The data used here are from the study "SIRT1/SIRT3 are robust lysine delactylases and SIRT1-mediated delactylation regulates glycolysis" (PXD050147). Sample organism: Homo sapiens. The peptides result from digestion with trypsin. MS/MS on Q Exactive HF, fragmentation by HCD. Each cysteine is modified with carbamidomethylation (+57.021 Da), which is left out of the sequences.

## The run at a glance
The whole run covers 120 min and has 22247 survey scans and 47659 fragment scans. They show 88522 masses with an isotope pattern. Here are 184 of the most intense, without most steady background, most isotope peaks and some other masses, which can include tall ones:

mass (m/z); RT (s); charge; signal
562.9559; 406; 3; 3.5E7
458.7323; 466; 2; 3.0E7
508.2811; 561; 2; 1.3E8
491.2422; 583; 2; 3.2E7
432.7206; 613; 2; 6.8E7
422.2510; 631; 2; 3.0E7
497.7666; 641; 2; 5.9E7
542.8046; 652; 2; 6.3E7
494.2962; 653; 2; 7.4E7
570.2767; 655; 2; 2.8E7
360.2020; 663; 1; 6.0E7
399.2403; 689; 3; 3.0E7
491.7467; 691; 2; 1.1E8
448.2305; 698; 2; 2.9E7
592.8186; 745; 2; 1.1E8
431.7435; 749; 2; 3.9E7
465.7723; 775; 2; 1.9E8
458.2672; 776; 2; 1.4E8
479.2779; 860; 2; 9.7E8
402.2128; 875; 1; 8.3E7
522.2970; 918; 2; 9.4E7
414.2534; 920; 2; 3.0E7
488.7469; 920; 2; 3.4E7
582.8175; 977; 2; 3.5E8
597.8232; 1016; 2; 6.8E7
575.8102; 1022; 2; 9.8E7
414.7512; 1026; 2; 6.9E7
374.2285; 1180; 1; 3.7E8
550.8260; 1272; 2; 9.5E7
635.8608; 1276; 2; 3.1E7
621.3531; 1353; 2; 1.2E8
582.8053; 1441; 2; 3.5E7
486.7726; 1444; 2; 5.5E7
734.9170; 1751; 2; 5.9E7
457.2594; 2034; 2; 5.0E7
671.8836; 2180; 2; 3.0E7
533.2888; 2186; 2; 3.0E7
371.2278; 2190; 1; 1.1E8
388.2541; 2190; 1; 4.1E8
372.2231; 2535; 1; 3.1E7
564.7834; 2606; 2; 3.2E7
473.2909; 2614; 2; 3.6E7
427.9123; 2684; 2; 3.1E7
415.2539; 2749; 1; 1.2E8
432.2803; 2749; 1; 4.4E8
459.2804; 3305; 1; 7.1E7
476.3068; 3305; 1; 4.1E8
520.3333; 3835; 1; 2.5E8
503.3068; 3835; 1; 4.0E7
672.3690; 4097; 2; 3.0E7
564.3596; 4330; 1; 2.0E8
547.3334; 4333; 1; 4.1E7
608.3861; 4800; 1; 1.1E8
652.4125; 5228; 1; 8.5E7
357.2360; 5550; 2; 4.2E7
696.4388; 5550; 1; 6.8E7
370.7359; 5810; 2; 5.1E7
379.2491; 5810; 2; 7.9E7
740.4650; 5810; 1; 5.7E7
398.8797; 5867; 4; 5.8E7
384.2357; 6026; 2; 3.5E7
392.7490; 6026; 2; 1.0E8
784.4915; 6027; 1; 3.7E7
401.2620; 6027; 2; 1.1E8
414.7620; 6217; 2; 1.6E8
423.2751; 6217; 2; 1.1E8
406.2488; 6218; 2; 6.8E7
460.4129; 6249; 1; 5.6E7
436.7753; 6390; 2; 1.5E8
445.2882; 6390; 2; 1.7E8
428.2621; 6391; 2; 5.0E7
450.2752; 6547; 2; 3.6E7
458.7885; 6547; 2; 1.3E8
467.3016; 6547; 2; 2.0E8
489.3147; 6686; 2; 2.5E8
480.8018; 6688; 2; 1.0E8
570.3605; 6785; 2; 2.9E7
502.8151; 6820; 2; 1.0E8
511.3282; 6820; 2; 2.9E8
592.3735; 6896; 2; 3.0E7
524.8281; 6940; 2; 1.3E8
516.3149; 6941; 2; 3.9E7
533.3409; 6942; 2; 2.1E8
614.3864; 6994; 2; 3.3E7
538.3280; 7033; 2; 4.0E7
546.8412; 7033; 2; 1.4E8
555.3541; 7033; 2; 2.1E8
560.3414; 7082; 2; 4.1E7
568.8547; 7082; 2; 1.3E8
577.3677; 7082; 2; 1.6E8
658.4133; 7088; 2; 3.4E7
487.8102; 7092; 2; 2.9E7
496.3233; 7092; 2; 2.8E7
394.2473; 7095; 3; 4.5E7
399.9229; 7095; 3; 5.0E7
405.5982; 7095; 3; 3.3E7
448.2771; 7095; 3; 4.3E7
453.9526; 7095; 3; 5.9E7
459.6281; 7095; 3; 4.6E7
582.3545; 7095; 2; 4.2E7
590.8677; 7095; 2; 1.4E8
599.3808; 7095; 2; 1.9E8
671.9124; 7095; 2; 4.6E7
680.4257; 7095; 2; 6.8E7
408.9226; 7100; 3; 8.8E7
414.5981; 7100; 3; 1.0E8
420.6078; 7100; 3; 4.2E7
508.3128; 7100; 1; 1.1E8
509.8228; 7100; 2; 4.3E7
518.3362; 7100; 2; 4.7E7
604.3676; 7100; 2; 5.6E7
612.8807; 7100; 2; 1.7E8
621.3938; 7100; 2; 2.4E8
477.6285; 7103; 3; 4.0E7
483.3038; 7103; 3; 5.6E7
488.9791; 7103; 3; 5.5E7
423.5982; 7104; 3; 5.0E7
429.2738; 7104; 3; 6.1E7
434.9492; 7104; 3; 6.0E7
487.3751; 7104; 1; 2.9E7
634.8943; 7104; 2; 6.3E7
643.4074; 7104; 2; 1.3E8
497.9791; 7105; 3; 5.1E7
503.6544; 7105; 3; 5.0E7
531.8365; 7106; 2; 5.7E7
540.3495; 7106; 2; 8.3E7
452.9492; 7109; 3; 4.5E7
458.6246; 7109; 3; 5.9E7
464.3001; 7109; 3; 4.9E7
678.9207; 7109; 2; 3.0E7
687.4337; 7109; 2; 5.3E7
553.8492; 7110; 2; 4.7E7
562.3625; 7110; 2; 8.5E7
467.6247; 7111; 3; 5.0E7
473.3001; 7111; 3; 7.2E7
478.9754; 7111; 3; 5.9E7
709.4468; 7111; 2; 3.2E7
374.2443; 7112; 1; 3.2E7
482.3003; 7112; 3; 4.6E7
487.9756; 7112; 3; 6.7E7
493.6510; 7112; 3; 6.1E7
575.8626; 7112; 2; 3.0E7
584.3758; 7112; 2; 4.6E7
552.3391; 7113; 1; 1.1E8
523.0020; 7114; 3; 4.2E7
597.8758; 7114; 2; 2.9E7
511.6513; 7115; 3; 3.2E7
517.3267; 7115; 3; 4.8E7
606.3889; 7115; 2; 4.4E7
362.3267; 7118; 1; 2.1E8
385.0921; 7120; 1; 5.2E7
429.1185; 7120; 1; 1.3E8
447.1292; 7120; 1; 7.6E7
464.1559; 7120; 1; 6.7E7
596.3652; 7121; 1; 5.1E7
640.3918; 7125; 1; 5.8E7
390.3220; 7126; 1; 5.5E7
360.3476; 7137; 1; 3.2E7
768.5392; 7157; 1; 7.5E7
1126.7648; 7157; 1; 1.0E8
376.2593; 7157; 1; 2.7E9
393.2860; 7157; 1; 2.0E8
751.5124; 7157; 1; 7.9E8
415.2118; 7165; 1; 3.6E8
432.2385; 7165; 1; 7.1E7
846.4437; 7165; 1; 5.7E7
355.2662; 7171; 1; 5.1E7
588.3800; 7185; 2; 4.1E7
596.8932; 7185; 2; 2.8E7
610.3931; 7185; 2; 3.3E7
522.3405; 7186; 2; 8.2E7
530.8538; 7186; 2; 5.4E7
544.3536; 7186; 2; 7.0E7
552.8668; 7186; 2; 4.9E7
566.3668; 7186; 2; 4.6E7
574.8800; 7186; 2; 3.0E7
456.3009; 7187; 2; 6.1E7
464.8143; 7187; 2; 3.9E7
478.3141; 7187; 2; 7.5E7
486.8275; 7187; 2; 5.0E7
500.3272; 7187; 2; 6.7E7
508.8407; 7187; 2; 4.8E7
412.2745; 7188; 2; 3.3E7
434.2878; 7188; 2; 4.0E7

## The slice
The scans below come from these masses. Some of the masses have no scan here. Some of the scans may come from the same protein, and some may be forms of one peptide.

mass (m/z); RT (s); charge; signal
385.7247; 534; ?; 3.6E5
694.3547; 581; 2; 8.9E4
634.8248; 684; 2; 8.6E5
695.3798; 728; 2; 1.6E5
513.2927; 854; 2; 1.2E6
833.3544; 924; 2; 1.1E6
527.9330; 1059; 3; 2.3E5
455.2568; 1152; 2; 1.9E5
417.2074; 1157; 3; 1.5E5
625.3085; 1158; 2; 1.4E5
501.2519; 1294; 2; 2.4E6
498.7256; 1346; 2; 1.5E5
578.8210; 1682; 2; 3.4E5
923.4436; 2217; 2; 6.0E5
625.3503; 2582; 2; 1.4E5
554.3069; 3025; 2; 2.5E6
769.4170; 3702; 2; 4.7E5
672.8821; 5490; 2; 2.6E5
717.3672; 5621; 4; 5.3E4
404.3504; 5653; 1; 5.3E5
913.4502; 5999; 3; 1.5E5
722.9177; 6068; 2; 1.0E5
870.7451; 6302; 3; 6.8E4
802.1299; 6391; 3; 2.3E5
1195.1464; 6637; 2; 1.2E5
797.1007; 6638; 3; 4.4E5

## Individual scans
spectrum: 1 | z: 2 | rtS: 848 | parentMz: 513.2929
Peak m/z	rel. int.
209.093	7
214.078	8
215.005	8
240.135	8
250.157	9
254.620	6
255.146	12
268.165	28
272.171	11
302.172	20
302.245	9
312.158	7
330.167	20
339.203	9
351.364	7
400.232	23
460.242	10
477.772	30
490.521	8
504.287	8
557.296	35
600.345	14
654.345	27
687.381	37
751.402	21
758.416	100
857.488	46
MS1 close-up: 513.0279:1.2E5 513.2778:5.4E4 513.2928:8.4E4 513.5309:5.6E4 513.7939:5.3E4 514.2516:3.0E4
Assigned peaks: 250.157 = b3-H2O, 255.146 = y2-NH3, 268.165 = b3, 272.171 = y2, 339.203 = b4, 400.232 = y4, 477.772 = y9²⁺, 504.287 = prec-H2O²⁺, 600.345 = y5, 687.381 = y6, 758.416 = y7, 857.488 = y8
Peptide call: APVASK(+72.02)GAPR
Confidence: 0.90
Source protein: Ribosomal protein S6 kinase alpha-4 (RPS6KA4, O75676)

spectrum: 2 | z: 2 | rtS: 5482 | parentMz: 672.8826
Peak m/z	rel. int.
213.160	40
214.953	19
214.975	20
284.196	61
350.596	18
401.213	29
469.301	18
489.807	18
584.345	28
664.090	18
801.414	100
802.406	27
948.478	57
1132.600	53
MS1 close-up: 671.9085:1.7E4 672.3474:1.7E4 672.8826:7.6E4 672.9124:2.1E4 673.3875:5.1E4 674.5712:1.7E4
Assigned peaks: 213.160 = b2, 284.196 = b3, 401.213 = y6²⁺, 801.414 = y6, 948.478 = y7, 1132.600 = y9
Peptide call: IVALFPK(+72.02)DVDR
Confidence: 0.40
Competing matches: anything else, probability 0.60
Source protein: Glycogen phosphorylase, liver form (PYGL, P06737), if the peptide is right

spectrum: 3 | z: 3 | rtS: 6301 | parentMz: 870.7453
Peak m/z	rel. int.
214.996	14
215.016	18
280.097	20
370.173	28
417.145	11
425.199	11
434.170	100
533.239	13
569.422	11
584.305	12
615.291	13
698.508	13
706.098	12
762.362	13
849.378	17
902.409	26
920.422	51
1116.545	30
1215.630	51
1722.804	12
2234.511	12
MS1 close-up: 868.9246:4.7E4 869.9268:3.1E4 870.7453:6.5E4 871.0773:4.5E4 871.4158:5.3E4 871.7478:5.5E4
Assigned peaks: 280.097 = y2, 370.173 = y4-CH4SO, 417.145 = y4-NH3, 425.199 = b7²⁺, 434.170 = y4, 533.239 = int. PSSFN, 615.291 = b5, 762.362 = b6, 849.378 = b7, 902.409 = b8-H2O, 920.422 = b8, 1116.545 = b10, 1215.630 = b11
Peptide call: HGGYK(+72.02)FSAPVVPSSFNFGGPAPGM(+15.99)N
Confidence: 0.40
Competing matches: anything else, probability 0.60
Source protein: Importin-7 (IPO7, O95373), if the peptide is right

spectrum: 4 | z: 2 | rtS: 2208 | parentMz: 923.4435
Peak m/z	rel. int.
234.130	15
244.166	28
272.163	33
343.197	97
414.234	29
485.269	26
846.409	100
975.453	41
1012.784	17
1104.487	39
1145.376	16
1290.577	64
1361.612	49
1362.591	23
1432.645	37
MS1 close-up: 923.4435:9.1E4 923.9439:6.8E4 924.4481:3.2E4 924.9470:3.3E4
Assigned peaks: 244.166 = a2, 272.163 = b2, 343.197 = b3, 414.234 = b4, 485.269 = b5, 846.409 = y9, 975.453 = y10, 1104.487 = y11, 1290.577 = y12, 1361.612 = y13, 1432.645 = y14
Peptide call: K(+72.02)AAAAAWEEPSSGNGTAR
Confidence: 0.40
Competing matches: anything else, probability 0.60
Source protein: Protein RCC2 (RCC2, Q9P258), if the peptide is right

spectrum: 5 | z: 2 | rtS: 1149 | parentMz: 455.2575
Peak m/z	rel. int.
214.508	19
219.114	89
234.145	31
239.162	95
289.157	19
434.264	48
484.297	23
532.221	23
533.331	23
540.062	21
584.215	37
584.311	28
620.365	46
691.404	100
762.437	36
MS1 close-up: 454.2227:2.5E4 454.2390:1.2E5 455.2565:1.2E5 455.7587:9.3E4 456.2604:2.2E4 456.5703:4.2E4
Assigned peaks: 219.114 = b2, 234.145 = y2, 434.264 = y3, 533.331 = y4, 620.365 = y5, 691.404 = y6, 762.437 = y7
Peptide call: FAASVK(+72.02)SK
Confidence: 0.90
Source protein: PR domain zinc finger protein 2 (PRDM2, Q13029)

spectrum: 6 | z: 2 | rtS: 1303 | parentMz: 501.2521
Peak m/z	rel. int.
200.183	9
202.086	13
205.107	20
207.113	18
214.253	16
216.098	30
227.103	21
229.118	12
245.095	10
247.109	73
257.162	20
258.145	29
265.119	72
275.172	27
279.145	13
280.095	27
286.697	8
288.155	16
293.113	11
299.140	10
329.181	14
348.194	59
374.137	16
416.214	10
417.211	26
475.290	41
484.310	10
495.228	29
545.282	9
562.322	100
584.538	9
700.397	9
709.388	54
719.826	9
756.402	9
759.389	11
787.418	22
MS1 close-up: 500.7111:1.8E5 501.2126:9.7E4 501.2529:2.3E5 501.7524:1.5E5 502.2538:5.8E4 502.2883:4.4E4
Assigned peaks: 257.162 = y2-H2O, 258.145 = y2-NH3, 265.119 = a2, 275.172 = y2, 293.113 = b2, 416.214 = int. SK(+72.02)Q, 475.290 = y3, 562.322 = y4, 709.388 = y5
Peptide call: EYFSK(+72.02)QK
Confidence: 0.75
Competing matches: anything else, probability 0.25
Source protein: Peroxiredoxin-1 (PRDX1, Q06830), if the peptide is right

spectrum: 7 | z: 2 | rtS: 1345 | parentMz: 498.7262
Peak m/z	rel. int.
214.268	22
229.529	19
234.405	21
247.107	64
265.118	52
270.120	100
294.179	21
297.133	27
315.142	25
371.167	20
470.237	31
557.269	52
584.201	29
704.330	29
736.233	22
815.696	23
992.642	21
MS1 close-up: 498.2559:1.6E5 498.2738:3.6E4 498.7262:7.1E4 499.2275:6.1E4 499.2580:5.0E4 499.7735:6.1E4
Assigned peaks: 265.118 = a2, 270.120 = y2, 470.237 = y3, 557.269 = y4, 704.330 = y5
Peptide call: EYFSK(+72.02)HN
Confidence: 0.90
Source protein: Peroxiredoxin-2 (PRDX2, P32119)

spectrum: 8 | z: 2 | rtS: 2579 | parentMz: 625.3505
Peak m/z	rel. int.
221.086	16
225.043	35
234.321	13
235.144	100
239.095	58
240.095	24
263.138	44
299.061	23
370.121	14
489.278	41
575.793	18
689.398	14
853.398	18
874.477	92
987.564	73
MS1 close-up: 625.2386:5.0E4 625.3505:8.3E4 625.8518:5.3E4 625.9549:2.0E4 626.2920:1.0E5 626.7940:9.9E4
Assigned peaks: 235.144 = a2, 263.138 = b2, 489.278 = y5, 689.398 = y6, 874.477 = y8, 987.564 = y9
Peptide call: YVIGQK(+72.02)GSGIR
Confidence: 0.40
Competing matches: anything else, probability 0.60
Source protein: Vigilin (HDLBP, Q00341), if the peptide is right

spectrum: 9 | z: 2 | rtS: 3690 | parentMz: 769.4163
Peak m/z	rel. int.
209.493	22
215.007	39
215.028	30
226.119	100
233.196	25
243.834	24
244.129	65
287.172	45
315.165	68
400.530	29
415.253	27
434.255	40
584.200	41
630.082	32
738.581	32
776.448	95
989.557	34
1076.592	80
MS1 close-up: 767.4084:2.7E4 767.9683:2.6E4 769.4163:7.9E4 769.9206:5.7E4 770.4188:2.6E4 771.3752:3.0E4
Assigned peaks: 226.119 = b3-H2O, 244.129 = b3, 287.172 = a4, 315.165 = b4, 434.255 = y3, 776.448 = y7, 989.557 = y9, 1076.592 = y10
Peptide call: ATAAFSNVGTAISK(+72.02)K
Confidence: 0.40
Competing matches: anything else, probability 0.60
Source protein: Tumor protein D53 (TPD52L1, Q16890), if the peptide is right

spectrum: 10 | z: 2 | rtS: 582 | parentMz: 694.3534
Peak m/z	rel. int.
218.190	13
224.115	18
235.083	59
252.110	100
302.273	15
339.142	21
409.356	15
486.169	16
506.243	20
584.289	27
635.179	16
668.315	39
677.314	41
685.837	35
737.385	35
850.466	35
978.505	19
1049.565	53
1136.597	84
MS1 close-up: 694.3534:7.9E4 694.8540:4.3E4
Assigned peaks: 224.115 = a2, 235.083 = b2-NH3, 252.110 = b2, 339.142 = b3, 685.837 = prec-NH3²⁺, 737.385 = y6, 850.466 = y7, 1049.565 = y9, 1136.597 = y10
Peptide call: NHSAQLSSK(+72.02)TSR
Confidence: 0.35
Competing matches: anything else, probability 0.65
Source protein: PR domain zinc finger protein 2 (PRDM2, Q13029), if the peptide is right

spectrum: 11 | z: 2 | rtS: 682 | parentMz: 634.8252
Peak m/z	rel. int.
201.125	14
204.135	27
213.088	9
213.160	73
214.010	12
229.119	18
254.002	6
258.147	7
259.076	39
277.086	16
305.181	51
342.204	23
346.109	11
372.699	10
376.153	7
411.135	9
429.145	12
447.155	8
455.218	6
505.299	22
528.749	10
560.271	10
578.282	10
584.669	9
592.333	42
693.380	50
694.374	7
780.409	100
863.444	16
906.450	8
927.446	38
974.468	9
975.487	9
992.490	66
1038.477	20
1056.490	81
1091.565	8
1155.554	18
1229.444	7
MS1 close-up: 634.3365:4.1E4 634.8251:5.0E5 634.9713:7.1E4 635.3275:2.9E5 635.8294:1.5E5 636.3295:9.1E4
Assigned peaks: 201.125 = int. VE-CO, 204.135 = y2, 213.160 = b2, 229.119 = int. VE, 259.076 = int. EM(+15.99)-H2O, 277.086 = int. EM(+15.99), 305.181 = y3, 342.204 = b3, 376.153 = int. VEM(+15.99), 455.218 = y8-H2O²⁺, 505.299 = y4, 528.749 = y9²⁺, 578.282 = y10²⁺, 592.333 = y5, 693.380 = y6, 780.409 = y7, 863.444 = y8-CH4SO, 927.446 = y8, 992.490 = y9-CH4SO, 1038.477 = y9-H2O, 1056.490 = y9, 1091.565 = y10-CH4SO, 1155.554 = y10
Peptide call: IVEM(+15.99)STSK(+72.02)TGK
Confidence: 0.90
Source protein: Eukaryotic translation initiation factor 5A-1 (EIF5A, P63241) (or a close relative)

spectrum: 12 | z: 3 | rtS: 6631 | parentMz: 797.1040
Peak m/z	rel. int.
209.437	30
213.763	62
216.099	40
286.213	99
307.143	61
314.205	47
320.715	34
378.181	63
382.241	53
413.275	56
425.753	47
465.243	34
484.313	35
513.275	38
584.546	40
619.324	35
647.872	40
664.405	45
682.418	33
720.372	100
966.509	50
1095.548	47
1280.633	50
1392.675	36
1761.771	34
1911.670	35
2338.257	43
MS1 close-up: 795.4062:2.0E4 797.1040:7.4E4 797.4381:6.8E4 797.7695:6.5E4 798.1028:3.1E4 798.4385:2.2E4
Assigned peaks: 216.099 = int. SQ, 286.213 = a2, 307.143 = y2, 314.205 = b2, 378.181 = y3, 382.241 = b7-H2O²⁺, 413.275 = b3, 425.753 = b8-H2O²⁺, 484.313 = b4, 619.324 = y5, 647.872 = b12²⁺, 664.405 = b6-H2O, 682.418 = b6, 720.372 = y6, 966.509 = y8, 1095.548 = y9, 1280.633 = y11
Peptide call: K(+72.02)IVAPTVSQINAEFVTQLACK
Confidence: 0.90
Source protein: RNA helicase aquarius (AQR, O60306)

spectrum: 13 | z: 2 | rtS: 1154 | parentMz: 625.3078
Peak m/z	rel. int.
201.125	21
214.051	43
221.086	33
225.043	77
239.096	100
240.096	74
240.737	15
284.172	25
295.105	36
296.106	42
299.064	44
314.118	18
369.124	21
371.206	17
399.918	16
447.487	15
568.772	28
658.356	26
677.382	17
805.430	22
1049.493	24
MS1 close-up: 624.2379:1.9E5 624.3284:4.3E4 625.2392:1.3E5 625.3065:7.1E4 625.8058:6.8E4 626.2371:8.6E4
Assigned peaks: 201.125 = b2, 284.172 = y2, 371.206 = y3, 568.772 = y9²⁺, 658.356 = y5, 805.430 = y6, 1049.493 = y8
Peptide call: LSDEFSK(+72.02)SHK
Confidence: 0.90
Source protein: ATP-dependent RNA helicase DDX50 (DDX50, Q9BQ39)

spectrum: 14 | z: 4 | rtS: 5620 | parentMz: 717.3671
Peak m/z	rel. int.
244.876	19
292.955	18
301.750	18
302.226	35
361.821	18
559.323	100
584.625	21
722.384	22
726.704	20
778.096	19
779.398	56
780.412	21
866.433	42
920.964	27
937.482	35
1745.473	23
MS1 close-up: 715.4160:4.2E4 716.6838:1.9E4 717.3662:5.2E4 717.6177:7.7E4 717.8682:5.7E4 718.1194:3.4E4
Assigned peaks: 559.323 = y4, 722.384 = y5, 779.398 = y6, 866.433 = y7, 920.964 = b18-H2O²⁺, 937.482 = y8
Peptide call: KVDLFEASHLGFPTSASAAASGYPSK(+72.02)R
Confidence: 0.40
Competing matches: anything else, probability 0.60
Source protein: Transcription factor Gibbin (AHDC1, Q5TGY3), if the peptide is right

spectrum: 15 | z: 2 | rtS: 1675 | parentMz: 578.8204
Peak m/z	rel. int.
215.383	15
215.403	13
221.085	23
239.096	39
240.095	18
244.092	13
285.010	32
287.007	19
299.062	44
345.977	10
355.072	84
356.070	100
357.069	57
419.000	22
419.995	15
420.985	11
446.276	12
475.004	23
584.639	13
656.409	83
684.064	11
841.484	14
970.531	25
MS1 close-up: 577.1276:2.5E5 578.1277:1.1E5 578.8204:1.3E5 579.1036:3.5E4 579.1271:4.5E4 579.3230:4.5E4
Assigned peaks: 446.276 = y3, 656.409 = y5, 841.484 = y7, 970.531 = y8
Peptide call: SVENAPLAK(+72.02)R
Confidence: 0.40
Competing matches: anything else, probability 0.60
Source protein: Ribosomal protein S6 kinase alpha-4 (RPS6KA4, O75676), if the peptide is right

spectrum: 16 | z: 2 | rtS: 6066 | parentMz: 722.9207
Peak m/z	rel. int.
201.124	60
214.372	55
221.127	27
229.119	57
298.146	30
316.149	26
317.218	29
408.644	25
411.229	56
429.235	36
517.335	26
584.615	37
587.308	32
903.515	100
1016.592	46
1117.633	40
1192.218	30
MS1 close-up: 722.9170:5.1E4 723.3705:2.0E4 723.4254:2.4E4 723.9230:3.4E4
Assigned peaks: 201.124 = a2, 229.119 = b2, 316.149 = int. DVT, 317.218 = y3, 411.229 = b4-H2O, 429.235 = b4, 517.335 = y4, 903.515 = y8, 1016.592 = y9
Peptide call: LDVTLGDLTK(+72.02)IGK
Confidence: 0.90
Source protein: Phosphatidylinositol 3,4,5-trisphosphate 5-phosphatase 2 (INPPL1, O15357)

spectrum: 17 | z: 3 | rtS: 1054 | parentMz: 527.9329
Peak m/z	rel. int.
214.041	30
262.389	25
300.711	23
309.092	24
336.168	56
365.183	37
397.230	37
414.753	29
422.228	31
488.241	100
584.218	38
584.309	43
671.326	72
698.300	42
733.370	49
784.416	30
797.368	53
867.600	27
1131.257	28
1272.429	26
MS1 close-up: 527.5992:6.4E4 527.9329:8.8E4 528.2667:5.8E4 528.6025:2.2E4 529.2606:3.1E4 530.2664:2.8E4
Assigned peaks: 336.168 = b5²⁺, 422.228 = y4, 671.326 = b5, 698.300 = y6, 733.370 = y7-CH4SO, 784.416 = b6, 797.368 = y7
Peptide call: GRPCK(+72.02)IVEM(+15.99)STSK picked at isotope +1
Confidence: 0.40
Competing matches: anything else, probability 0.60
Source protein: Eukaryotic translation initiation factor 5A-1 (EIF5A, P63241) (or a close relative), if the peptide is right

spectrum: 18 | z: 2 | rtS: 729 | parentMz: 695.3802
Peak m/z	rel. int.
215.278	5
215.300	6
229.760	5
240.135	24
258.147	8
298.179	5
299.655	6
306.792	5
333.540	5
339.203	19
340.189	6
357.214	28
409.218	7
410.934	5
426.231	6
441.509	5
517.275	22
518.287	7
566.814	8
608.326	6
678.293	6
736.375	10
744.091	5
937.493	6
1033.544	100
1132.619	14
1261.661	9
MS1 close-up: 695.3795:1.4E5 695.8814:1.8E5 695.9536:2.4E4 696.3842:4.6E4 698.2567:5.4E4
Assigned peaks: 240.135 = b2-H2O, 258.147 = b2, 298.179 = int. PK(+72.02), 339.203 = b3-H2O, 340.189 = b3-NH3, 357.214 = b3, 409.218 = y3, 517.275 = y8²⁺, 518.287 = b9-NH3²⁺, 566.814 = y9²⁺, 608.326 = y5, 736.375 = y6, 1033.544 = y8, 1132.619 = y9, 1261.661 = y10
Peptide call: KEVPK(+72.02)QQAAYR
Confidence: 0.75
Competing matches: anything else, probability 0.25
Source protein: Protein RCC2 (RCC2, Q9P258), if the peptide is right

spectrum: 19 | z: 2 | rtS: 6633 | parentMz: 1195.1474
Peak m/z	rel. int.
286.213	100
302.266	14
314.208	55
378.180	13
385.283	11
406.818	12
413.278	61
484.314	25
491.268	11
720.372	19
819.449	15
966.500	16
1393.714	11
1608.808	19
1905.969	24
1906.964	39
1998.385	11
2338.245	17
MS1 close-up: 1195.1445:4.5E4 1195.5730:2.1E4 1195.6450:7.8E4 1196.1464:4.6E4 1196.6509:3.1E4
Same neutral mass as scan 12, in a different charge state and at about the same time. Recurring here: scan 12's b2, b3, b4, y3, y6 and y8.
Assigned peaks: 286.213 = a2, 314.208 = b2, 378.180 = y3, 385.283 = a3, 413.278 = b3, 484.314 = b4, 491.268 = y4, 720.372 = y6, 819.449 = y7, 966.500 = y8, 1393.714 = y12, 1608.808 = y14, 1905.969 = y17, 1906.964 = y17 13C
Peptide call: K(+72.02)IVAPTVSQINAEFVTQLACK
Confidence: 0.90
Source protein: RNA helicase aquarius (AQR, O60306)

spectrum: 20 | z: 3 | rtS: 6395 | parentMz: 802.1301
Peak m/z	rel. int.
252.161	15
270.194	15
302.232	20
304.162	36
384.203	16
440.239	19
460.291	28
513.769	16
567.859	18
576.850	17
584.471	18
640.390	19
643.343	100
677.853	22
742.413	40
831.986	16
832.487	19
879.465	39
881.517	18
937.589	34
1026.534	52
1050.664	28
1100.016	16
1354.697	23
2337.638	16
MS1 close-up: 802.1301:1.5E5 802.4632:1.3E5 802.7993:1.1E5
Assigned peaks: 270.194 = b2, 304.162 = y2, 384.203 = int. VFH, 440.239 = y7²⁺, 460.291 = b8-H2O²⁺, 513.769 = y8²⁺, 640.390 = b11²⁺, 643.343 = y5, 677.853 = y11²⁺, 742.413 = y6, 831.986 = b14²⁺, 832.487 = b14²⁺ 13C, 879.465 = y7, 881.517 = b15²⁺, 937.589 = b8, 1026.534 = y8, 1050.664 = b9, 1354.697 = y11
Peptide call: IRPIK(+72.02)ASVITQVFHVPLEER
Confidence: 0.35
Competing matches: anything else, probability 0.65
Source protein: Vigilin (HDLBP, Q00341), if the peptide is right

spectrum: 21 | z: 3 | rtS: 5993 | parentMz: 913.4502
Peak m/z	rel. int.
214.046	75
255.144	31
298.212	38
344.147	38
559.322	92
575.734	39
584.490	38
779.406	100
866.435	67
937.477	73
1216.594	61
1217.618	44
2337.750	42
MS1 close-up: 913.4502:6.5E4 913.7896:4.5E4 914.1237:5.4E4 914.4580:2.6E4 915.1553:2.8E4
Assigned peaks: 559.322 = y4, 779.406 = y6, 866.435 = y7, 937.477 = y8, 1216.594 = b11
Peptide call: VDLFEASHLGFPTSASAAASGYPSK(+72.02)R
Confidence: 0.40
Competing matches: anything else, probability 0.60
Source protein: Transcription factor Gibbin (AHDC1, Q5TGY3), if the peptide is right

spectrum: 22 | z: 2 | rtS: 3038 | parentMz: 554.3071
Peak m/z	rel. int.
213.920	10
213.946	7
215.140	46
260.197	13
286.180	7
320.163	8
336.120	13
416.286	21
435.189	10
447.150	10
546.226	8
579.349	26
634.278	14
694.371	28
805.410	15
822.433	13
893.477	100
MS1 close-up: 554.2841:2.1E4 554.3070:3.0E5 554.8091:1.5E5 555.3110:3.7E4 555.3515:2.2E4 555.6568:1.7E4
Assigned peaks: 215.140 = b2, 260.197 = y2, 286.180 = b3, 336.120 = int. DYG, 416.286 = y4, 435.189 = int. DYGV, 579.349 = y5, 694.371 = y6, 805.410 = y7-NH3, 822.433 = y7, 893.477 = y8
Peptide call: TIAQDYGVLK
Confidence: 0.99
Source protein: Peroxiredoxin-1 (PRDX1, Q06830)

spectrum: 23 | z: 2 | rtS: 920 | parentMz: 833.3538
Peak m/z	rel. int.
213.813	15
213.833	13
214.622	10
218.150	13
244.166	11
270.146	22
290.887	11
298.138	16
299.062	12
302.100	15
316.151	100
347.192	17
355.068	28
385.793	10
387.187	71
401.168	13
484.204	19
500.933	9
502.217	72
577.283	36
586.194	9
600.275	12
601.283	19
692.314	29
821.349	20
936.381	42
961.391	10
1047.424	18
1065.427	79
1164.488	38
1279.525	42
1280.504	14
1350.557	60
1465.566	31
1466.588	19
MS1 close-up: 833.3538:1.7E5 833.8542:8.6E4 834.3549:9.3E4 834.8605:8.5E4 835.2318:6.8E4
Assigned peaks: 218.150 = y2, 298.138 = b2-H2O, 302.100 = int. DAD, 316.151 = b2, 347.192 = y3, 387.187 = b3, 401.168 = int. DADV, 484.204 = b4-H2O, 502.217 = b4, 577.283 = y5, 601.283 = b5, 692.314 = y6, 821.349 = y7, 936.381 = y8, 1047.424 = y9-H2O, 1065.427 = y9, 1164.488 = y10, 1279.525 = y11, 1350.557 = y12, 1465.566 = y13
Peptide call: K(+72.02)DADVEDEDTEEAK
Confidence: 0.90
Source protein: RNA helicase aquarius (AQR, O60306)

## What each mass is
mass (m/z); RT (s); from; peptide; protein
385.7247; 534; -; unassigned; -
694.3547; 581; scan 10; NHSAQLSSK(+72.02)TSR (only a guess); PRDM2, if the peptide is right
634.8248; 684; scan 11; IVEM(+15.99)STSK(+72.02)TGK; EIF5A (or a close relative)
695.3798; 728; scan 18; KEVPK(+72.02)QQAAYR (uncertain); RCC2, if the peptide is right
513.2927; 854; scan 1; APVASK(+72.02)GAPR; RPS6KA4
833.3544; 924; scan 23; K(+72.02)DADVEDEDTEEAK; AQR
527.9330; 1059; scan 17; GRPCK(+72.02)IVEM(+15.99)STSK picked at isotope +1 (only a guess); EIF5A (or a close relative), if the peptide is right
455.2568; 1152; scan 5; FAASVK(+72.02)SK; PRDM2
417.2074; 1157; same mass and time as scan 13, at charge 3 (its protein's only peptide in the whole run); LSDEFSK(+72.02)SHK; DDX50 (rests on one peptide)
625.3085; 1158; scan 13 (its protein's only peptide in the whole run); LSDEFSK(+72.02)SHK; DDX50 (rests on one peptide)
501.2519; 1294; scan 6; EYFSK(+72.02)QK (uncertain); PRDX1, if the peptide is right
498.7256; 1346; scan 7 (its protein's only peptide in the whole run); EYFSK(+72.02)HN; PRDX2 (rests on one peptide)
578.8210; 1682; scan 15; SVENAPLAK(+72.02)R (only a guess); RPS6KA4, if the peptide is right
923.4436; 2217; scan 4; K(+72.02)AAAAAWEEPSSGNGTAR (only a guess); RCC2, if the peptide is right
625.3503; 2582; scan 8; YVIGQK(+72.02)GSGIR (only a guess); HDLBP, if the peptide is right
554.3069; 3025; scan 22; TIAQDYGVLK; PRDX1
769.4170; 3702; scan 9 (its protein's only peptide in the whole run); ATAAFSNVGTAISK(+72.02)K (only a guess); TPD52L1, if the peptide is right (rests on one peptide)
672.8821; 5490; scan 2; IVALFPK(+72.02)DVDR (only a guess); PYGL, if the peptide is right
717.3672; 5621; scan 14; KVDLFEASHLGFPTSASAAASGYPSK(+72.02)R (only a guess); AHDC1, if the peptide is right
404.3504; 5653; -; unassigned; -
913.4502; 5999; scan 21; VDLFEASHLGFPTSASAAASGYPSK(+72.02)R (only a guess); AHDC1, if the peptide is right
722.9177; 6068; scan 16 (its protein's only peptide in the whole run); LDVTLGDLTK(+72.02)IGK; INPPL1 (rests on one peptide)
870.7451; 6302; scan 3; HGGYK(+72.02)FSAPVVPSSFNFGGPAPGM(+15.99)N (only a guess); IPO7, if the peptide is right
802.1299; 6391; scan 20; IRPIK(+72.02)ASVITQVFHVPLEER (only a guess); HDLBP, if the peptide is right
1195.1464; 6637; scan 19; K(+72.02)IVAPTVSQINAEFVTQLACK; AQR
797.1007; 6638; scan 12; K(+72.02)IVAPTVSQINAEFVTQLACK; AQR

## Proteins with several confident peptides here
- Scans 12, 19 and 23: 2 peptides of RNA helicase aquarius (AQR, O60306). These scans cover residues 9-29 and 762-775 of its 1485 residues.